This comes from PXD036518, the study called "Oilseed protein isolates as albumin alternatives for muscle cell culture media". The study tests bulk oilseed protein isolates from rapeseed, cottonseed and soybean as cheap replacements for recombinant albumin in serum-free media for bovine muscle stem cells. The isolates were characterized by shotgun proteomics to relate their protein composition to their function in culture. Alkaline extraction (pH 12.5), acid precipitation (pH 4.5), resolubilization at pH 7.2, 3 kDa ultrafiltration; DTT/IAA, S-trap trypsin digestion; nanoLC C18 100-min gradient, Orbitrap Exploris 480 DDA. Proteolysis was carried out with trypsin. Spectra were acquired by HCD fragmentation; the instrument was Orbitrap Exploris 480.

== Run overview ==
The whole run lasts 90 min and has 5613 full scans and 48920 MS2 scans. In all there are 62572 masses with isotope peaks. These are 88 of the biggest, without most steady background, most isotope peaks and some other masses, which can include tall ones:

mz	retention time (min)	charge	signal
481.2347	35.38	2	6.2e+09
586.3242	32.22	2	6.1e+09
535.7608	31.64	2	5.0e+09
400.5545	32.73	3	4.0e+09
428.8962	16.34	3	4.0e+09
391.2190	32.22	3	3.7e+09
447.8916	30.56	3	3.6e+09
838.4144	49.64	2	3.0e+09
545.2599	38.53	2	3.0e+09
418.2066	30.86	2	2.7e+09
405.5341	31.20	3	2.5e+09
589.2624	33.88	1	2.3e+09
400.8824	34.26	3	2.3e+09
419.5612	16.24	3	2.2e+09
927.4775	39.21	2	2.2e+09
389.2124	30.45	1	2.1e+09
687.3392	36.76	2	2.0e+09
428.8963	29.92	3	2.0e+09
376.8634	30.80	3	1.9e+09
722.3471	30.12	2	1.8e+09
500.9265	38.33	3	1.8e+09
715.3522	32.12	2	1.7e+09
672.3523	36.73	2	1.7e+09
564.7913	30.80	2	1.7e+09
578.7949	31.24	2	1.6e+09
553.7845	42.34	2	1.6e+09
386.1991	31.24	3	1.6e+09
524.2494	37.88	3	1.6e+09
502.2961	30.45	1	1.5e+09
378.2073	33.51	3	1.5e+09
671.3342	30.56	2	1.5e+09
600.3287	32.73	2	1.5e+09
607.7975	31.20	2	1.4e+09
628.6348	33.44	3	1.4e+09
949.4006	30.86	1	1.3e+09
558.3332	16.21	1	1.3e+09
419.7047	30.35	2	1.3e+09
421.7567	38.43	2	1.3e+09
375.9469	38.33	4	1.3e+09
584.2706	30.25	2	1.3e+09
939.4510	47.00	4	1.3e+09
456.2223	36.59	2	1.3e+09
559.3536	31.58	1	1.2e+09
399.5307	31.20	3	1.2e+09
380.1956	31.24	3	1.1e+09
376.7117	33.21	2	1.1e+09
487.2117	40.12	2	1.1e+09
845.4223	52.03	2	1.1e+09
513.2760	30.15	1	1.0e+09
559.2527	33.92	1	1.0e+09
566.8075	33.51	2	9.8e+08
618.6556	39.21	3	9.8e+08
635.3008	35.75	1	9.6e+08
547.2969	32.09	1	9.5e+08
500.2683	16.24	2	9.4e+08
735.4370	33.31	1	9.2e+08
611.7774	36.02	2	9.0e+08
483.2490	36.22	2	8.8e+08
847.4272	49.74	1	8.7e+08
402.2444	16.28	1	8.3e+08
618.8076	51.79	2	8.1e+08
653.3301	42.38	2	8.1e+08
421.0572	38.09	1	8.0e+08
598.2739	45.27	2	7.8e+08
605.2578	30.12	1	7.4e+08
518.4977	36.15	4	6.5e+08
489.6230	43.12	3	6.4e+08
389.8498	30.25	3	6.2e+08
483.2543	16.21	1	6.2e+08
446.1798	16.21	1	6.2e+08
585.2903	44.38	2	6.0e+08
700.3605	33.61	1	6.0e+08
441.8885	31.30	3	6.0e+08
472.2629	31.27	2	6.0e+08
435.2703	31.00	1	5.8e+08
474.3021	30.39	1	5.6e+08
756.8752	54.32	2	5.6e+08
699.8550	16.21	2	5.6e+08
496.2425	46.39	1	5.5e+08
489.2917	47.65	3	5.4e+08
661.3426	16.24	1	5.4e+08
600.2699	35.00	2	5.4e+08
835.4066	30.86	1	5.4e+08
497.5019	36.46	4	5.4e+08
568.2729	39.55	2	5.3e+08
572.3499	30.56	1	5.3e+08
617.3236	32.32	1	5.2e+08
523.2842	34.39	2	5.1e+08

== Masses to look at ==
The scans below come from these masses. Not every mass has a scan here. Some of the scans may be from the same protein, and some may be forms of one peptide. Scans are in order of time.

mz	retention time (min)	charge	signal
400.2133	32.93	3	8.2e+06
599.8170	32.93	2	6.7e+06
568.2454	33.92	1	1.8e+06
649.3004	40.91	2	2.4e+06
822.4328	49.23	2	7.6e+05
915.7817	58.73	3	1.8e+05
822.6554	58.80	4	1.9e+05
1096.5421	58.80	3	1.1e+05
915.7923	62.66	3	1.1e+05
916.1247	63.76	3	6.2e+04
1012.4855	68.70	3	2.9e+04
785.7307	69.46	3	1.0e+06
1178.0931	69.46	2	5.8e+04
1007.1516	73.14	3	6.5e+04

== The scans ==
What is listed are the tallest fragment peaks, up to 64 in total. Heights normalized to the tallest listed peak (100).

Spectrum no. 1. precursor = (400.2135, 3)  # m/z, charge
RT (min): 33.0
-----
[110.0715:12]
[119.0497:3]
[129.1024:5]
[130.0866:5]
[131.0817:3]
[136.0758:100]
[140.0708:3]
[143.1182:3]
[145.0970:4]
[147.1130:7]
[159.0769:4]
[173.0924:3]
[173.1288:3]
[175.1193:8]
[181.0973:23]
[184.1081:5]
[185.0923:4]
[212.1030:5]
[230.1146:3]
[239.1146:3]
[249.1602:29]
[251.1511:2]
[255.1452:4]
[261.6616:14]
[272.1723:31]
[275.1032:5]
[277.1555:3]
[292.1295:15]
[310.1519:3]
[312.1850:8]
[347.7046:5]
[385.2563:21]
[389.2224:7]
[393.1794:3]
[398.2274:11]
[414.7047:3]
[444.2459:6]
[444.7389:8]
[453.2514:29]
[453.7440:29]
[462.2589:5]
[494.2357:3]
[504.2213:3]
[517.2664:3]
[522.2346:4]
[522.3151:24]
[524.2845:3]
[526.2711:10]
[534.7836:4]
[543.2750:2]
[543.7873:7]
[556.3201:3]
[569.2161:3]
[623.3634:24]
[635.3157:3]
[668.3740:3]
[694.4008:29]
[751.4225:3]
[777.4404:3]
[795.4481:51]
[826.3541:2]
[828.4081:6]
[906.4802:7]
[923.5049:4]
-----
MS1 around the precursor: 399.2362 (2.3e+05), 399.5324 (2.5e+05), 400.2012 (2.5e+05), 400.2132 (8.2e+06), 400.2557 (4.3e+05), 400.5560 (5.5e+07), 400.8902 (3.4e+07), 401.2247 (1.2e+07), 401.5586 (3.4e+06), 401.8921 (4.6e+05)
Candidates:
#1 ISAVC(cam)HDGVLK (fairly confident)
From: a variant or close relative of hypothetical protein (DARMORV10_A10P25740.1, I7DDY9)
What each peak is: 110.0715: immonium H, 129.1024: y(1)-18, 130.0866: y(1)-17, 147.1130: y(1), 173.1288: a(2), 414.7047: y(7)^2, 543.2750: y(10)^2, 668.3740: y(6), 828.4081: y(7)
Apparently also in the isolation window: IYQTATHLPR/3 at m/z 400.55, with 175.1193: y(1), 272.1723: y(2), 277.1555: b(2), 385.2563: y(3), 522.3151: y(4), 623.3634: y(5), 694.4008: y(6), 795.4481: y(7), 923.5049: y(8)

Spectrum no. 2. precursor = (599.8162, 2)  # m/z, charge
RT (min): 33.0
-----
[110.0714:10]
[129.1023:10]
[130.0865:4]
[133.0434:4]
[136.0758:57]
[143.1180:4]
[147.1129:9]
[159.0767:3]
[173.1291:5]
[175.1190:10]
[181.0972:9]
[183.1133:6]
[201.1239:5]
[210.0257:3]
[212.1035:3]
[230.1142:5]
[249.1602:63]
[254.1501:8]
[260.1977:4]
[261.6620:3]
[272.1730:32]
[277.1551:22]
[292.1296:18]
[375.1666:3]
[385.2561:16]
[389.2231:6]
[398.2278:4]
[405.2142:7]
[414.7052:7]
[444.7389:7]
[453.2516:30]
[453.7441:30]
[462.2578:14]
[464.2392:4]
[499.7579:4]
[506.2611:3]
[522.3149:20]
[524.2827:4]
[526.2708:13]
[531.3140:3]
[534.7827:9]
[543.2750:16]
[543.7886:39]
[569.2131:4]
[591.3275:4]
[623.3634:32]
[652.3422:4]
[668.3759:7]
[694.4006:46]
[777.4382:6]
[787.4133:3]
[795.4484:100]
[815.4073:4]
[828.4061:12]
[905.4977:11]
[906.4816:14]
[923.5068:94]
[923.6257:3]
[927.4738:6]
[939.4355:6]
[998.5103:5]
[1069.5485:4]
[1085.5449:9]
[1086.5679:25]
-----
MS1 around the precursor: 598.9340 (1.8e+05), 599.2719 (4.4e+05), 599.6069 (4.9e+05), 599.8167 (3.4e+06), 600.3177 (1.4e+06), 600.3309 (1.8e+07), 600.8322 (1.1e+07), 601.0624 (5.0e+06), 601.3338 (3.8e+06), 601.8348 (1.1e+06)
The same neutral mass as scan 1, at another charge and at about the same time. Shared peaks include scan 1's y(1), y(6), y(7), y(7)^2 and y(10)^2.
Candidates:
#1 ISAVC(cam)HDGVLK (fairly confident)
From: a variant or close relative of hypothetical protein (DARMORV10_A10P25740.1, I7DDY9)
What each peak is: 110.0714: immonium H, 129.1023: y(1)-18, 130.0865: y(1)-17, 133.0434: immonium C(cam), 147.1129: y(1), 173.1291: a(2), 183.1133: b(2)-18, 201.1239: b(2), 254.1501: b(3)-18, 260.1977: y(2), 414.7052: y(7)^2, 464.2392: y(8)^2, 499.7579: y(9)^2, 531.3140: y(5), 543.2750: y(10)^2, 668.3759: y(6), 828.4061: y(7), 927.4738: y(8), 939.4355: b(9), 998.5103: y(9), 1085.5449: y(10)
Apparently also in the isolation window: IYQTATHLPR/2 at m/z 600.33, with 175.1190: y(1), 272.1730: y(2), 277.1551: b(2), 385.2561: y(3), 405.2142: b(3), 506.2611: b(4), 522.3149: y(4), 623.3634: y(5), 694.4006: y(6), 795.4484: y(7), 815.4073: b(7), 923.5068: y(8), 1086.5679: y(9)

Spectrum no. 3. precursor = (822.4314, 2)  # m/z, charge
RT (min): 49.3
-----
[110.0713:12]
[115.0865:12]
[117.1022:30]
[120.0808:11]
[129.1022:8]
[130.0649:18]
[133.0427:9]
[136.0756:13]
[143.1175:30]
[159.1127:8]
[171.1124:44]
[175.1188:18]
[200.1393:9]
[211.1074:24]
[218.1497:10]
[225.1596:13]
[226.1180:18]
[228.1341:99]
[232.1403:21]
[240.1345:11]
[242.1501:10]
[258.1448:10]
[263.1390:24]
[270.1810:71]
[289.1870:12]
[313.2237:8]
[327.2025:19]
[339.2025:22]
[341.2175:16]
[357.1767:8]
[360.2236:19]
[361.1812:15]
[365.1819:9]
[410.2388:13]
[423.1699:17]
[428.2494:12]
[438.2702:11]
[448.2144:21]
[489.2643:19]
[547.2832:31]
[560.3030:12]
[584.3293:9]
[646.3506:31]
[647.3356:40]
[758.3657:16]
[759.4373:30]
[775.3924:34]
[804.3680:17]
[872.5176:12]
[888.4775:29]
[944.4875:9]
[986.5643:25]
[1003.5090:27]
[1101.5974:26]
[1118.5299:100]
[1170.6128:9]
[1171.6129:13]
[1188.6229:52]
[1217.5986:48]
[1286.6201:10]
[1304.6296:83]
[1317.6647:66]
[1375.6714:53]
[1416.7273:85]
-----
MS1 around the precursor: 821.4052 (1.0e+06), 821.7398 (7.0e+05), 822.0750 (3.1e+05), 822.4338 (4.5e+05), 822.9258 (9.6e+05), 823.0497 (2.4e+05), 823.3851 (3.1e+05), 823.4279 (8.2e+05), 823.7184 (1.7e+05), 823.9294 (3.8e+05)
Candidates:
#1 VQVESDNLLVVSGER (confident)
From: a variant or close relative of hypothetical protein (DARMORV10_A10P25740.1, I7DDY9)
What each peak is: 175.1188: y(1), 200.1393: a(2), 211.1074: b(2)-17, 228.1341: b(2), 327.2025: b(3), 357.1767: int(QVE), 361.1812: y(3), 428.2494: y(8)-17^2, 448.2144: y(4), 547.2832: y(5), 646.3506: y(6), 759.4373: y(7), 872.5176: y(8), 986.5643: y(9), 1101.5974: y(10), 1170.6128: y(11)-18, 1188.6229: y(11), 1317.6647: y(12), 1416.7273: y(13)
Apparently also in the isolation window: GLVASVDDLQSAEAAAK/2 at m/z 822.93, with 171.1124: b(2), 218.1497: y(2), 270.1810: b(3), 289.1870: y(3), 341.2175: b(4), 360.2236: y(4), 489.2643: y(5), 560.3030: y(6), 647.3356: y(7), 775.3924: y(8), 888.4775: y(9), 1003.5090: y(10), 1118.5299: y(11), 1217.5986: y(12), 1304.6296: y(13), 1375.6714: y(14)

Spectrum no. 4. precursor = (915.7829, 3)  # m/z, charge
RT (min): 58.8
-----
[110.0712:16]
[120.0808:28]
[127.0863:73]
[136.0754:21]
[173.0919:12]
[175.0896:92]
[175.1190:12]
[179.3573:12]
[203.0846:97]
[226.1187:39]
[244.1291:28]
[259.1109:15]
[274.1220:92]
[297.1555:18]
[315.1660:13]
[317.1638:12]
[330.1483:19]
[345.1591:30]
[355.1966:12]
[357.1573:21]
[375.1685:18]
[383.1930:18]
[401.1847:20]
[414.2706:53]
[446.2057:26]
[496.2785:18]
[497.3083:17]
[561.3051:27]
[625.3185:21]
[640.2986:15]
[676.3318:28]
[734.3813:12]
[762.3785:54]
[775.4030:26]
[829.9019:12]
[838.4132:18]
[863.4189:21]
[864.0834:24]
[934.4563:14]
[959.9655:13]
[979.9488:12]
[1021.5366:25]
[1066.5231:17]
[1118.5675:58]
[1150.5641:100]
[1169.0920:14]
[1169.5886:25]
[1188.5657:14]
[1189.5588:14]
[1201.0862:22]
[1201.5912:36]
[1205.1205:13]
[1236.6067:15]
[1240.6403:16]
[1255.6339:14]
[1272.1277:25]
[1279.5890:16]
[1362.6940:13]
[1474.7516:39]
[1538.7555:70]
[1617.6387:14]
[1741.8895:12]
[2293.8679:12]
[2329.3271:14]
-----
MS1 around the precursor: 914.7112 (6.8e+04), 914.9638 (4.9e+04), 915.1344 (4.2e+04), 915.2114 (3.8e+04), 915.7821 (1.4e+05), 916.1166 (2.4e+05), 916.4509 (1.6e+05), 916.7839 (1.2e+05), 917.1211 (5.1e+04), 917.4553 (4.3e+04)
Candidates:
#1 AMAATPADVIEHPDAYAFVVDM(ox)PGIK (confident)
From: a variant or close relative of hypothetical protein (DARMORV10_A10P25740.1, I7DDY9)
What each peak is: 110.0712: immonium H, 120.0808: immonium F, 136.0754: immonium Y, 173.0919: int(AT), 175.0896: a(2), 203.0846: b(2), 226.1187: int(AAT-18), 244.1291: int(AAT), 274.1220: b(3), 317.1638: a(4), 345.1591: b(4), 375.1685: int(MAAT), 383.1930: int(PADV), 414.2706: y(4), 446.2057: b(5), 496.2785: int(PADVI), 497.3083: y(5)-64, 561.3051: y(5), 625.3185: int(PADVIE), 676.3318: y(6), 775.4030: y(7), 829.9019: y(15)-17^2, 838.4132: y(15)^2, 1021.5366: y(9), 1066.5231: y(19)^2, 1118.5675: y(21)-64^2, 1150.5641: y(21)^2, 1169.0920: y(22)-64^2, 1169.5886: y(22)-64^2+i, 1189.5588: b(12)-18, 1201.0862: y(22)^2, 1201.5912: y(22)^2+i, 1236.6067: y(23)^2, 1255.6339: y(11), 1272.1277: y(24)^2, 1474.7516: y(14)-64, 1538.7555: y(14)

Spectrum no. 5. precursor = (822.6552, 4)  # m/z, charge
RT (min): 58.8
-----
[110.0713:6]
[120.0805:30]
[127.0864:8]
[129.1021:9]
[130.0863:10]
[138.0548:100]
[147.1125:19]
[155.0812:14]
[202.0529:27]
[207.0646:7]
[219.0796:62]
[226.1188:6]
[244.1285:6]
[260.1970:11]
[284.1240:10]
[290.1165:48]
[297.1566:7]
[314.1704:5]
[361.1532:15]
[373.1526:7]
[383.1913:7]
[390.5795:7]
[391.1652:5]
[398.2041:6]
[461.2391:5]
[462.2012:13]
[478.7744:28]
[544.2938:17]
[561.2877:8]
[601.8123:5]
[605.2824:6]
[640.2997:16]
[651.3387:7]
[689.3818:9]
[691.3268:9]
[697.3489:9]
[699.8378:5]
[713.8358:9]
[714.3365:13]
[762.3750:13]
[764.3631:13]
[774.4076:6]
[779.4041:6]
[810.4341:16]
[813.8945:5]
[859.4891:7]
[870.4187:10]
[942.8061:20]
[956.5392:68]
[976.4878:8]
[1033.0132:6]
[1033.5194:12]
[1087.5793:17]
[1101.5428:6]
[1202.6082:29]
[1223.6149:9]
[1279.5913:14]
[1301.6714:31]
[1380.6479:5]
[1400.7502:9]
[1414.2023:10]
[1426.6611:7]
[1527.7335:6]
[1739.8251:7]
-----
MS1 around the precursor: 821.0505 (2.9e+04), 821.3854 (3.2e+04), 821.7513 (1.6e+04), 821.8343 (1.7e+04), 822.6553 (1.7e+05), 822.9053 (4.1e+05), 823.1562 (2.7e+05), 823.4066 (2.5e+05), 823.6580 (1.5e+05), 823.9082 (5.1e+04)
Candidates:
#1 AM(ox)AATPADVIEHPDAYAFVVDMPGIKGDEIK (confident)
From: a variant or close relative of hypothetical protein (DARMORV10_A10P25740.1, I7DDY9)
What each peak is: 110.0713: immonium H, 120.0805: immonium F, 129.1021: y(1)-18, 130.0863: y(1)-17, 147.1125: y(1), 155.0812: b(2)-64, 219.0796: b(2), 226.1188: b(3)-64, 244.1285: int(AAT), 260.1970: y(2), 284.1240: int(PAD), 290.1165: b(3), 297.1566: b(4)-64, 314.1704: int(VVD), 361.1532: b(4), 383.1913: int(PADV), 391.1652: int(M(ox)AAT), 398.2041: b(5)-64, 461.2391: int(FVVD), 462.2012: b(5), 478.7744: y(9)^2, 544.2938: y(10)^2, 561.2877: y(5), 601.8123: y(11)^2, 651.3387: y(12)^2, 689.3818: y(6), 774.4076: y(14)^2, 859.4891: y(8), 942.8061: y(26)^3, 956.5392: y(9), 976.4878: y(27)^3, 1033.0132: y(19)^2, 1033.5194: y(19)^2+i, 1087.5793: y(10), 1101.5428: y(20)^2, 1202.6082: y(11), 1301.6714: y(12), 1400.7502: y(13)

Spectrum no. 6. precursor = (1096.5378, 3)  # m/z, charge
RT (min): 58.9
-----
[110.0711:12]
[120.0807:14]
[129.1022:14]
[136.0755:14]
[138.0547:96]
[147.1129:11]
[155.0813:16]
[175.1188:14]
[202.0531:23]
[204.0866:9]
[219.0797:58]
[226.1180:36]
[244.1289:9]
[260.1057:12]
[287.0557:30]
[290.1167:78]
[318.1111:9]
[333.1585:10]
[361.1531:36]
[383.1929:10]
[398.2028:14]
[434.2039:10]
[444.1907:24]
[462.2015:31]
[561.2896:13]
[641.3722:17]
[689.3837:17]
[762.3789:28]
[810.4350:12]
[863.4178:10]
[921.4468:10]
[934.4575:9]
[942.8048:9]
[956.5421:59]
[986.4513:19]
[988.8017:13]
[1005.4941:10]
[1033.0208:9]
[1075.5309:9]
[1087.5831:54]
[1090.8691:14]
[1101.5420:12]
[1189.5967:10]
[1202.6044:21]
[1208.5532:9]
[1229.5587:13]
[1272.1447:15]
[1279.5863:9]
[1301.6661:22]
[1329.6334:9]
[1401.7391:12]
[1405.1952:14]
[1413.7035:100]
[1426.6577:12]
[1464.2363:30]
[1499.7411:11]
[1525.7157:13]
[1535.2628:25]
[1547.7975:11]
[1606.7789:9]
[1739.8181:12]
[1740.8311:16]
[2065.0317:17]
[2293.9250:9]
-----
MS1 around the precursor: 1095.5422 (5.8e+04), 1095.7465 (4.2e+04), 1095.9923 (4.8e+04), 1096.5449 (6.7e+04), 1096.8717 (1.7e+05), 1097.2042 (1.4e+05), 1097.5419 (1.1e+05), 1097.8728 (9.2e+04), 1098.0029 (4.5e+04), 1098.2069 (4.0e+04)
Same neutral mass as scan 5, in a different charge state and at about the same time. Recurring here: scan 5's y(5), y(6), y(9), y(10), y(11), y(12), y(19)^2 and y(20)^2.
Candidates:
#1 AM(ox)AATPADVIEHPDAYAFVVDMPGIKGDEIK (confident)
From: a variant or close relative of hypothetical protein (DARMORV10_A10P25740.1, I7DDY9)
What each peak is: 110.0711: immonium H, 120.0807: immonium F, 129.1022: y(1)-18, 136.0755: immonium Y, 147.1129: y(1), 155.0813: b(2)-64, 219.0797: b(2), 226.1180: b(3)-64, 244.1289: int(AAT), 290.1167: b(3), 333.1585: a(4), 361.1531: b(4), 383.1929: int(PADV), 398.2028: b(5)-64, 434.2039: a(5), 444.1907: b(5)-18, 462.2015: b(5), 561.2896: y(5), 689.3837: y(6), 956.5421: y(9), 1033.0208: y(19)^2, 1087.5831: y(10), 1090.8691: p-17^3, 1101.5420: y(20)^2, 1202.6044: y(11), 1272.1447: y(23)^2, 1301.6661: y(12), 1405.1952: y(26)-17^2, 1413.7035: y(26)^2, 1464.2363: y(27)^2, 1499.7411: y(28)^2, 1535.2628: y(29)^2, 1547.7975: y(14), 2065.0317: y(19)

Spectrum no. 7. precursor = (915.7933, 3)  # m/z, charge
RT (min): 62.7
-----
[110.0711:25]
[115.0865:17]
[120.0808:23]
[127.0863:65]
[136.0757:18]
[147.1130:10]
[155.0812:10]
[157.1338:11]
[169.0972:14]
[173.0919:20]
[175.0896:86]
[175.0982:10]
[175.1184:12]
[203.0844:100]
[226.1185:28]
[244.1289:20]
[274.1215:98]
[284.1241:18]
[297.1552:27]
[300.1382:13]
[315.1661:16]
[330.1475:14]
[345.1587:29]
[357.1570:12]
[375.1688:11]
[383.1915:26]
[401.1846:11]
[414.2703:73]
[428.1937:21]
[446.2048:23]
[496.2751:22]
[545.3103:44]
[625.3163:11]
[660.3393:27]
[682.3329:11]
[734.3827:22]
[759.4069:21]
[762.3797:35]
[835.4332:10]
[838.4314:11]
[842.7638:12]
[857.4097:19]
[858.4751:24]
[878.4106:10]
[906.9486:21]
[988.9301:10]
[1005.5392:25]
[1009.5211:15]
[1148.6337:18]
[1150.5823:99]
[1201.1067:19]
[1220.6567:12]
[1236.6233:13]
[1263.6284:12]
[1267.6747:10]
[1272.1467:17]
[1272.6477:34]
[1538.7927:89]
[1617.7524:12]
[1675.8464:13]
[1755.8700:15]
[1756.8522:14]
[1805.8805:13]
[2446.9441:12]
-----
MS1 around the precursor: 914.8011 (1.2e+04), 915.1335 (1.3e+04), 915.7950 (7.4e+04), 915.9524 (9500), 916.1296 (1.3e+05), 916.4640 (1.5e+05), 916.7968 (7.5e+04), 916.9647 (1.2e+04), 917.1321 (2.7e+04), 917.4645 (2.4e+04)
Candidates:
#1 AMAATPADVIEHPSSYVFVVDMPGIK (confident)
From: a variant or close relative of hypothetical protein (DARMORV10_A10P25740.1, I7DDY9)
What each peak is: 110.0711: immonium H, 120.0808: immonium F, 127.0863: int(PG-28), 136.0757: immonium Y, 147.1130: y(1), 155.0812: int(PG), 169.0972: int(PA), 173.0919: int(AT), 175.0896: a(2), 203.0844: b(2), 226.1185: int(AAT-18), 244.1289: int(AAT), 274.1215: b(3), 284.1241: int(PAD), 345.1587: b(4), 375.1688: int(MAAT), 383.1915: int(PADV), 414.2703: y(4), 428.1937: b(5)-18, 446.2048: b(5), 496.2751: int(PADVI), 545.3103: y(5), 625.3163: int(PADVIE), 660.3393: y(6), 759.4069: y(7), 838.4314: y(15)^2, 858.4751: y(8), 1005.5392: y(9), 1150.5823: y(21)^2, 1201.1067: y(22)^2, 1236.6233: y(23)^2, 1263.6284: y(24)-17^2, 1267.6747: y(11), 1272.1467: y(24)^2, 1272.6477: y(24)^2+i, 1538.7927: y(14), 1675.8464: y(15)

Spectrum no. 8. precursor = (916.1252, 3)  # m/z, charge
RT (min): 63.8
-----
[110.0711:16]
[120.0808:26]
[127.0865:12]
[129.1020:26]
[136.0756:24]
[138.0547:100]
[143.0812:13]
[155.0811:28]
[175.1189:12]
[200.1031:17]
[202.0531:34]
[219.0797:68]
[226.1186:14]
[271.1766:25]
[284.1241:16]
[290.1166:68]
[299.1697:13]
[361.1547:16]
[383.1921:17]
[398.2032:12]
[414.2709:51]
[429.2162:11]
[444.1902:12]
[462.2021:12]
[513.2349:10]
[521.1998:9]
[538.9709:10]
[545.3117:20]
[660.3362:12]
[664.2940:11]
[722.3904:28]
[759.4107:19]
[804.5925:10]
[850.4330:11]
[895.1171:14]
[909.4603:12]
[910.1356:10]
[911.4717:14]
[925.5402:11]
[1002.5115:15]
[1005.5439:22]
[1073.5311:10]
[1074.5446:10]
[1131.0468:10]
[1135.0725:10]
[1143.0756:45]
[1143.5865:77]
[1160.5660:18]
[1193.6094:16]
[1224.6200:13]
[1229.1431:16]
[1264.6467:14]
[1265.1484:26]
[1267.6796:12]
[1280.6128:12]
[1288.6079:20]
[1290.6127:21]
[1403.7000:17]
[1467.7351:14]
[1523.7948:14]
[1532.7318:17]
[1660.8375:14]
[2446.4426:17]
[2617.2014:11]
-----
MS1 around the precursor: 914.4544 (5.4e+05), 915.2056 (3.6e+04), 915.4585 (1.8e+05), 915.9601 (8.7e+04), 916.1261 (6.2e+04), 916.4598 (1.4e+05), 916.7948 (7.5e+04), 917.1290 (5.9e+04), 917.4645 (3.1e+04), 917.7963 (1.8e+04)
Candidates:
#1 AM(ox)AATPADVIEHANAYVFVVDMPGIK (fairly confident)
From: a variant or close relative of hypothetical protein (DARMORV10_A10P25740.1, I7DDY9)
What each peak is: 110.0711: immonium H, 120.0808: immonium F, 129.1020: y(1)-18, 136.0756: immonium Y, 155.0811: b(2)-64, 219.0797: b(2), 226.1186: b(3)-64, 284.1241: int(PAD), 290.1166: b(3), 361.1547: b(4), 383.1921: int(PADV), 398.2032: b(5)-64, 414.2709: y(4), 444.1902: b(5)-18, 462.2021: b(5), 545.3117: y(5), 660.3362: y(6), 759.4107: y(7), 1005.5439: y(9), 1143.0756: y(21)^2, 1143.5865: y(21)^2+i, 1193.6094: y(22)^2, 1264.6467: y(24)^2, 1265.1484: y(24)^2+i, 1267.6796: y(11), 1523.7948: y(14), 1660.8375: y(15)

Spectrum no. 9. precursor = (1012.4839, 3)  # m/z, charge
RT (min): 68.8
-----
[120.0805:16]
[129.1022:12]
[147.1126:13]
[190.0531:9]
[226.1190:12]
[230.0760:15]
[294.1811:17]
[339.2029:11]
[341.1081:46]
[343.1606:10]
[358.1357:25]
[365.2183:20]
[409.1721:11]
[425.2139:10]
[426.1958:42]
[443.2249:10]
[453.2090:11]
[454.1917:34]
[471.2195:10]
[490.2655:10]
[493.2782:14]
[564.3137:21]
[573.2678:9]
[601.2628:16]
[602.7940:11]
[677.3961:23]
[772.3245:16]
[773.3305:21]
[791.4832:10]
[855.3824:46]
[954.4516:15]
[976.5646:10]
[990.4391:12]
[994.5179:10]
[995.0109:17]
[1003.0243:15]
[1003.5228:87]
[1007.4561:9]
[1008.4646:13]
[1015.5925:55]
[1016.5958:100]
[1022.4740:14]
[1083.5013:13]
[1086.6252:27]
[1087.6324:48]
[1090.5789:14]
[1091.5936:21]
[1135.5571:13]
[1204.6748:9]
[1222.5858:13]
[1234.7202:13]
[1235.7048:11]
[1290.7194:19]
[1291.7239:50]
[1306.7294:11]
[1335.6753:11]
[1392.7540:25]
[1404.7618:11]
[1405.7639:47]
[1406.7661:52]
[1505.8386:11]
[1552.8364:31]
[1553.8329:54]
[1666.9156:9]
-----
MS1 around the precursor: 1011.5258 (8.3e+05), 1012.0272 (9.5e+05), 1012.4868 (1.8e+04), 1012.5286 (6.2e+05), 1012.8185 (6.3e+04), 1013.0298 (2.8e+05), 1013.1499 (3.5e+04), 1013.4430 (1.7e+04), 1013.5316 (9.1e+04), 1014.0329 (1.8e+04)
Candidates:
#1 (ac)-M(ox)DFGRFPIISILEDM(ox)LEVPEEHSEK (fairly confident)
From: hypothetical protein (DARMORV10_A10P25740.1, I7DDY9)
What each peak is: 120.0805: immonium F, 129.1022: y(1)-18, 147.1126: y(1), 190.0531: b(1), 602.7940: b(10)-18^2, 855.3824: y(7), 954.4516: y(8), 1022.4740: b(8), 1083.5013: y(9), 1135.5571: b(9), 1222.5858: b(10), 1335.6753: b(11)

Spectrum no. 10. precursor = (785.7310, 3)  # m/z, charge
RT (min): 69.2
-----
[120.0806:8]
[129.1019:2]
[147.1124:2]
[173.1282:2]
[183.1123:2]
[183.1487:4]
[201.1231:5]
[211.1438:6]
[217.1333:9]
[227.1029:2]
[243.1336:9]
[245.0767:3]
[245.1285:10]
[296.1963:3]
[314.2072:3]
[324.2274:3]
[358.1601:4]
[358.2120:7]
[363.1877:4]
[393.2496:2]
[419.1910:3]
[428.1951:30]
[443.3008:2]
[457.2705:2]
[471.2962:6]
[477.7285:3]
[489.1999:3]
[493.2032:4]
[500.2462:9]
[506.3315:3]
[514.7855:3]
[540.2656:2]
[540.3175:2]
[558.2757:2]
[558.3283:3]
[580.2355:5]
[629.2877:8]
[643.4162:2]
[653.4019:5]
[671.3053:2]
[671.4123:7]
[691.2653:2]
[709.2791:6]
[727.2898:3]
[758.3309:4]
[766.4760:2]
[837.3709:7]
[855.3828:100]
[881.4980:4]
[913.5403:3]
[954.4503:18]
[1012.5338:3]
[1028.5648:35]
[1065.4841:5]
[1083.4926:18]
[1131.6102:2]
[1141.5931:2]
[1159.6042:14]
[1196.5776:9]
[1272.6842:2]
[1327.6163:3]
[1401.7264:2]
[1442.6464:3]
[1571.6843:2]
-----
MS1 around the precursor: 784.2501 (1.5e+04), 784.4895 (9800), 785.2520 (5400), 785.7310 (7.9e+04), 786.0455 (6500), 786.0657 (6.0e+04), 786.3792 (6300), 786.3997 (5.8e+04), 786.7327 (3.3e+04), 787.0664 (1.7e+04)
Relative to scan 9, the neutral mass is about 680.26 Da lighter. The peaks in common include that scan's y(1), y(7), y(8) and y(9).
Candidates:
#1 FPIISILEDMLEVPEEHSEK (fairly confident)
From: hypothetical protein (DARMORV10_A10P25740.1, I7DDY9)
What each peak is: 120.0806: immonium F, 129.1019: y(1)-18, 147.1124: y(1), 173.1282: int(IS-28), 183.1123: int(IS-18), 183.1487: int(PI-28), 201.1231: int(IS), 211.1438: int(PI), 217.1333: a(2), 227.1029: int(PE), 243.1336: int(LE), 245.0767: int(ED), 245.1285: b(2), 296.1963: int(IIS-18), 314.2072: int(IIS), 324.2274: int(PII), 358.1601: int(LED), 358.2120: b(3), 363.1877: y(3), 419.1910: y(7)-18^2, 428.1951: y(7)^2, 443.3008: a(4), 471.2962: b(4), 477.7285: y(8)^2, 489.1999: int(LEDM), 493.2032: int(PEEH), 500.2462: y(4), 540.3175: b(5)-18, 558.3283: b(5), 580.2355: int(PEEHS), 629.2877: y(5), 643.4162: a(6), 653.4019: b(6)-18, 671.4123: b(6), 709.2791: int(PEEHSE), 758.3309: y(6), 837.3709: y(7)-18, 855.3828: y(7), 913.5403: b(8), 954.4503: y(8), 1028.5648: b(9), 1065.4841: y(9)-18, 1083.4926: y(9), 1131.6102: a(10), 1141.5931: b(10)-18, 1159.6042: b(10), 1196.5776: y(10), 1272.6842: b(11), 1327.6163: y(11), 1401.7264: b(12), 1442.6464: y(12), 1571.6843: y(13)

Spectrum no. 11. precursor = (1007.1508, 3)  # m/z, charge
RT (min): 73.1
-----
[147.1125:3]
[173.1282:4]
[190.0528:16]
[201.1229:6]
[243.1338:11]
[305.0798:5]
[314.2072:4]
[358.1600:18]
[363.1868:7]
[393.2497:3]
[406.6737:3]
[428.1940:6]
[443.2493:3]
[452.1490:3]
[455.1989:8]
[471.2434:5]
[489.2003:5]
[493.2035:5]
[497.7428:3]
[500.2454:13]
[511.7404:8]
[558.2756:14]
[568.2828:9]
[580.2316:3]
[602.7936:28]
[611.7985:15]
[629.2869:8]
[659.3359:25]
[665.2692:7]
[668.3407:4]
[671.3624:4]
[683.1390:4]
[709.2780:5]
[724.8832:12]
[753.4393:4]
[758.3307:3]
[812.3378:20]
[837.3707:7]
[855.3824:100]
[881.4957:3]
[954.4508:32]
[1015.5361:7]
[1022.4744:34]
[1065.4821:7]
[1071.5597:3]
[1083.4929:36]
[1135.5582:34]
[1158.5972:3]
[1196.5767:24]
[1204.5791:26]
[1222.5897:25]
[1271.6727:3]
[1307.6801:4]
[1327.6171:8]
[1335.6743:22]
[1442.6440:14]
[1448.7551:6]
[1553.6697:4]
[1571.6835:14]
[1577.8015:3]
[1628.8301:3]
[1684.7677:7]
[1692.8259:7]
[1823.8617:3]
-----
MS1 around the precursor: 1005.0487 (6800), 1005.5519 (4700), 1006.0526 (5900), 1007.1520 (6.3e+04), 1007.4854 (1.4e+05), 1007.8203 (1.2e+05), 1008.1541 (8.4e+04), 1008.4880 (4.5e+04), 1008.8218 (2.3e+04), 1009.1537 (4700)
Compared with scan 9, the neutral mass is about 16.00 Da lighter. Shared peaks include scan 9's b(8), b(9), b(10), b(11), y(1), y(7), y(8) and y(9).
Candidates:
#1 (ac)-M(ox)DFGRFPIISILEDMLEVPEEHSEK (confident)
From: hypothetical protein (DARMORV10_A10P25740.1, I7DDY9)
What each peak is: 147.1125: y(1), 173.1282: int(IS-28), 190.0528: b(1), 201.1229: int(IS), 243.1338: int(LE), 305.0798: b(2), 314.2072: int(IIS), 358.1600: int(LED), 363.1868: y(3), 406.6737: b(6)^2, 428.1940: y(7)^2, 443.2493: int(SILE), 452.1490: b(3), 455.1989: b(7)^2, 471.2434: int(ILED), 489.2003: int(LEDM), 493.2035: int(PEEH), 500.2454: y(4), 511.7404: b(8)^2, 568.2828: b(9)^2, 580.2316: int(PEEHS), 602.7936: b(10)-18^2, 611.7985: b(10)^2, 629.2869: y(5), 659.3359: b(11)-18^2, 665.2692: b(5), 668.3407: b(11)^2, 709.2780: int(PEEHSE), 724.8832: b(12)^2, 758.3307: y(6), 812.3378: b(6), 837.3707: y(7)-18, 855.3824: y(7), 954.4508: y(8), 1022.4744: b(8), 1065.4821: y(9)-18, 1071.5597: b(9)-64, 1083.4929: y(9), 1135.5582: b(9), 1158.5972: b(10)-64, 1196.5767: y(10), 1204.5791: b(10)-18, 1222.5897: b(10), 1271.6727: b(11)-64, 1307.6801: a(11), 1327.6171: y(11), 1335.6743: b(11), 1442.6440: y(12), 1448.7551: b(12), 1553.6697: y(13)-18, 1571.6835: y(13), 1577.8015: b(13), 1628.8301: b(14)-64, 1684.7677: y(14), 1692.8259: b(14), 1823.8617: b(15)

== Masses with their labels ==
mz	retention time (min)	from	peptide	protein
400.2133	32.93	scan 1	ISAVC(cam)HDGVLK	a variant or close relative of hypothetical protein (I7DDY9)
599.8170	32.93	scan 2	ISAVC(cam)HDGVLK	a variant or close relative of hypothetical protein (I7DDY9)
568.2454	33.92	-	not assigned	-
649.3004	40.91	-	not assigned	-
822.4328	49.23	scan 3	VQVESDNLLVVSGER	a variant or close relative of hypothetical protein (I7DDY9)
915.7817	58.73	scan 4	AMAATPADVIEHPDAYAFVVDM(ox)PGIK	a variant or close relative of hypothetical protein (I7DDY9)
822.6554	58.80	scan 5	AM(ox)AATPADVIEHPDAYAFVVDMPGIKGDEIK	a variant or close relative of hypothetical protein (I7DDY9)
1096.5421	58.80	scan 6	AM(ox)AATPADVIEHPDAYAFVVDMPGIKGDEIK	a variant or close relative of hypothetical protein (I7DDY9)
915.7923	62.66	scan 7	AMAATPADVIEHPSSYVFVVDMPGIK	a variant or close relative of hypothetical protein (I7DDY9)
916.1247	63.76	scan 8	AM(ox)AATPADVIEHANAYVFVVDMPGIK	a variant or close relative of hypothetical protein (I7DDY9)
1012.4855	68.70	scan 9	(ac)-M(ox)DFGRFPIISILEDM(ox)LEVPEEHSEK	hypothetical protein (I7DDY9)
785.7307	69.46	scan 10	FPIISILEDMLEVPEEHSEK	hypothetical protein (I7DDY9)
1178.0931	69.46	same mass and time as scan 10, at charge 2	FPIISILEDMLEVPEEHSEK	hypothetical protein (I7DDY9)
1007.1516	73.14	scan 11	(ac)-M(ox)DFGRFPIISILEDMLEVPEEHSEK	hypothetical protein (I7DDY9)

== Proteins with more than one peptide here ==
- Scans 1, 2, 3, 4, 5, 6, 7, 8, 9, 10 and 11: 8 peptides of hypothetical protein (DARMORV10_A10P25740.1, I7DDY9) or of its close relatives.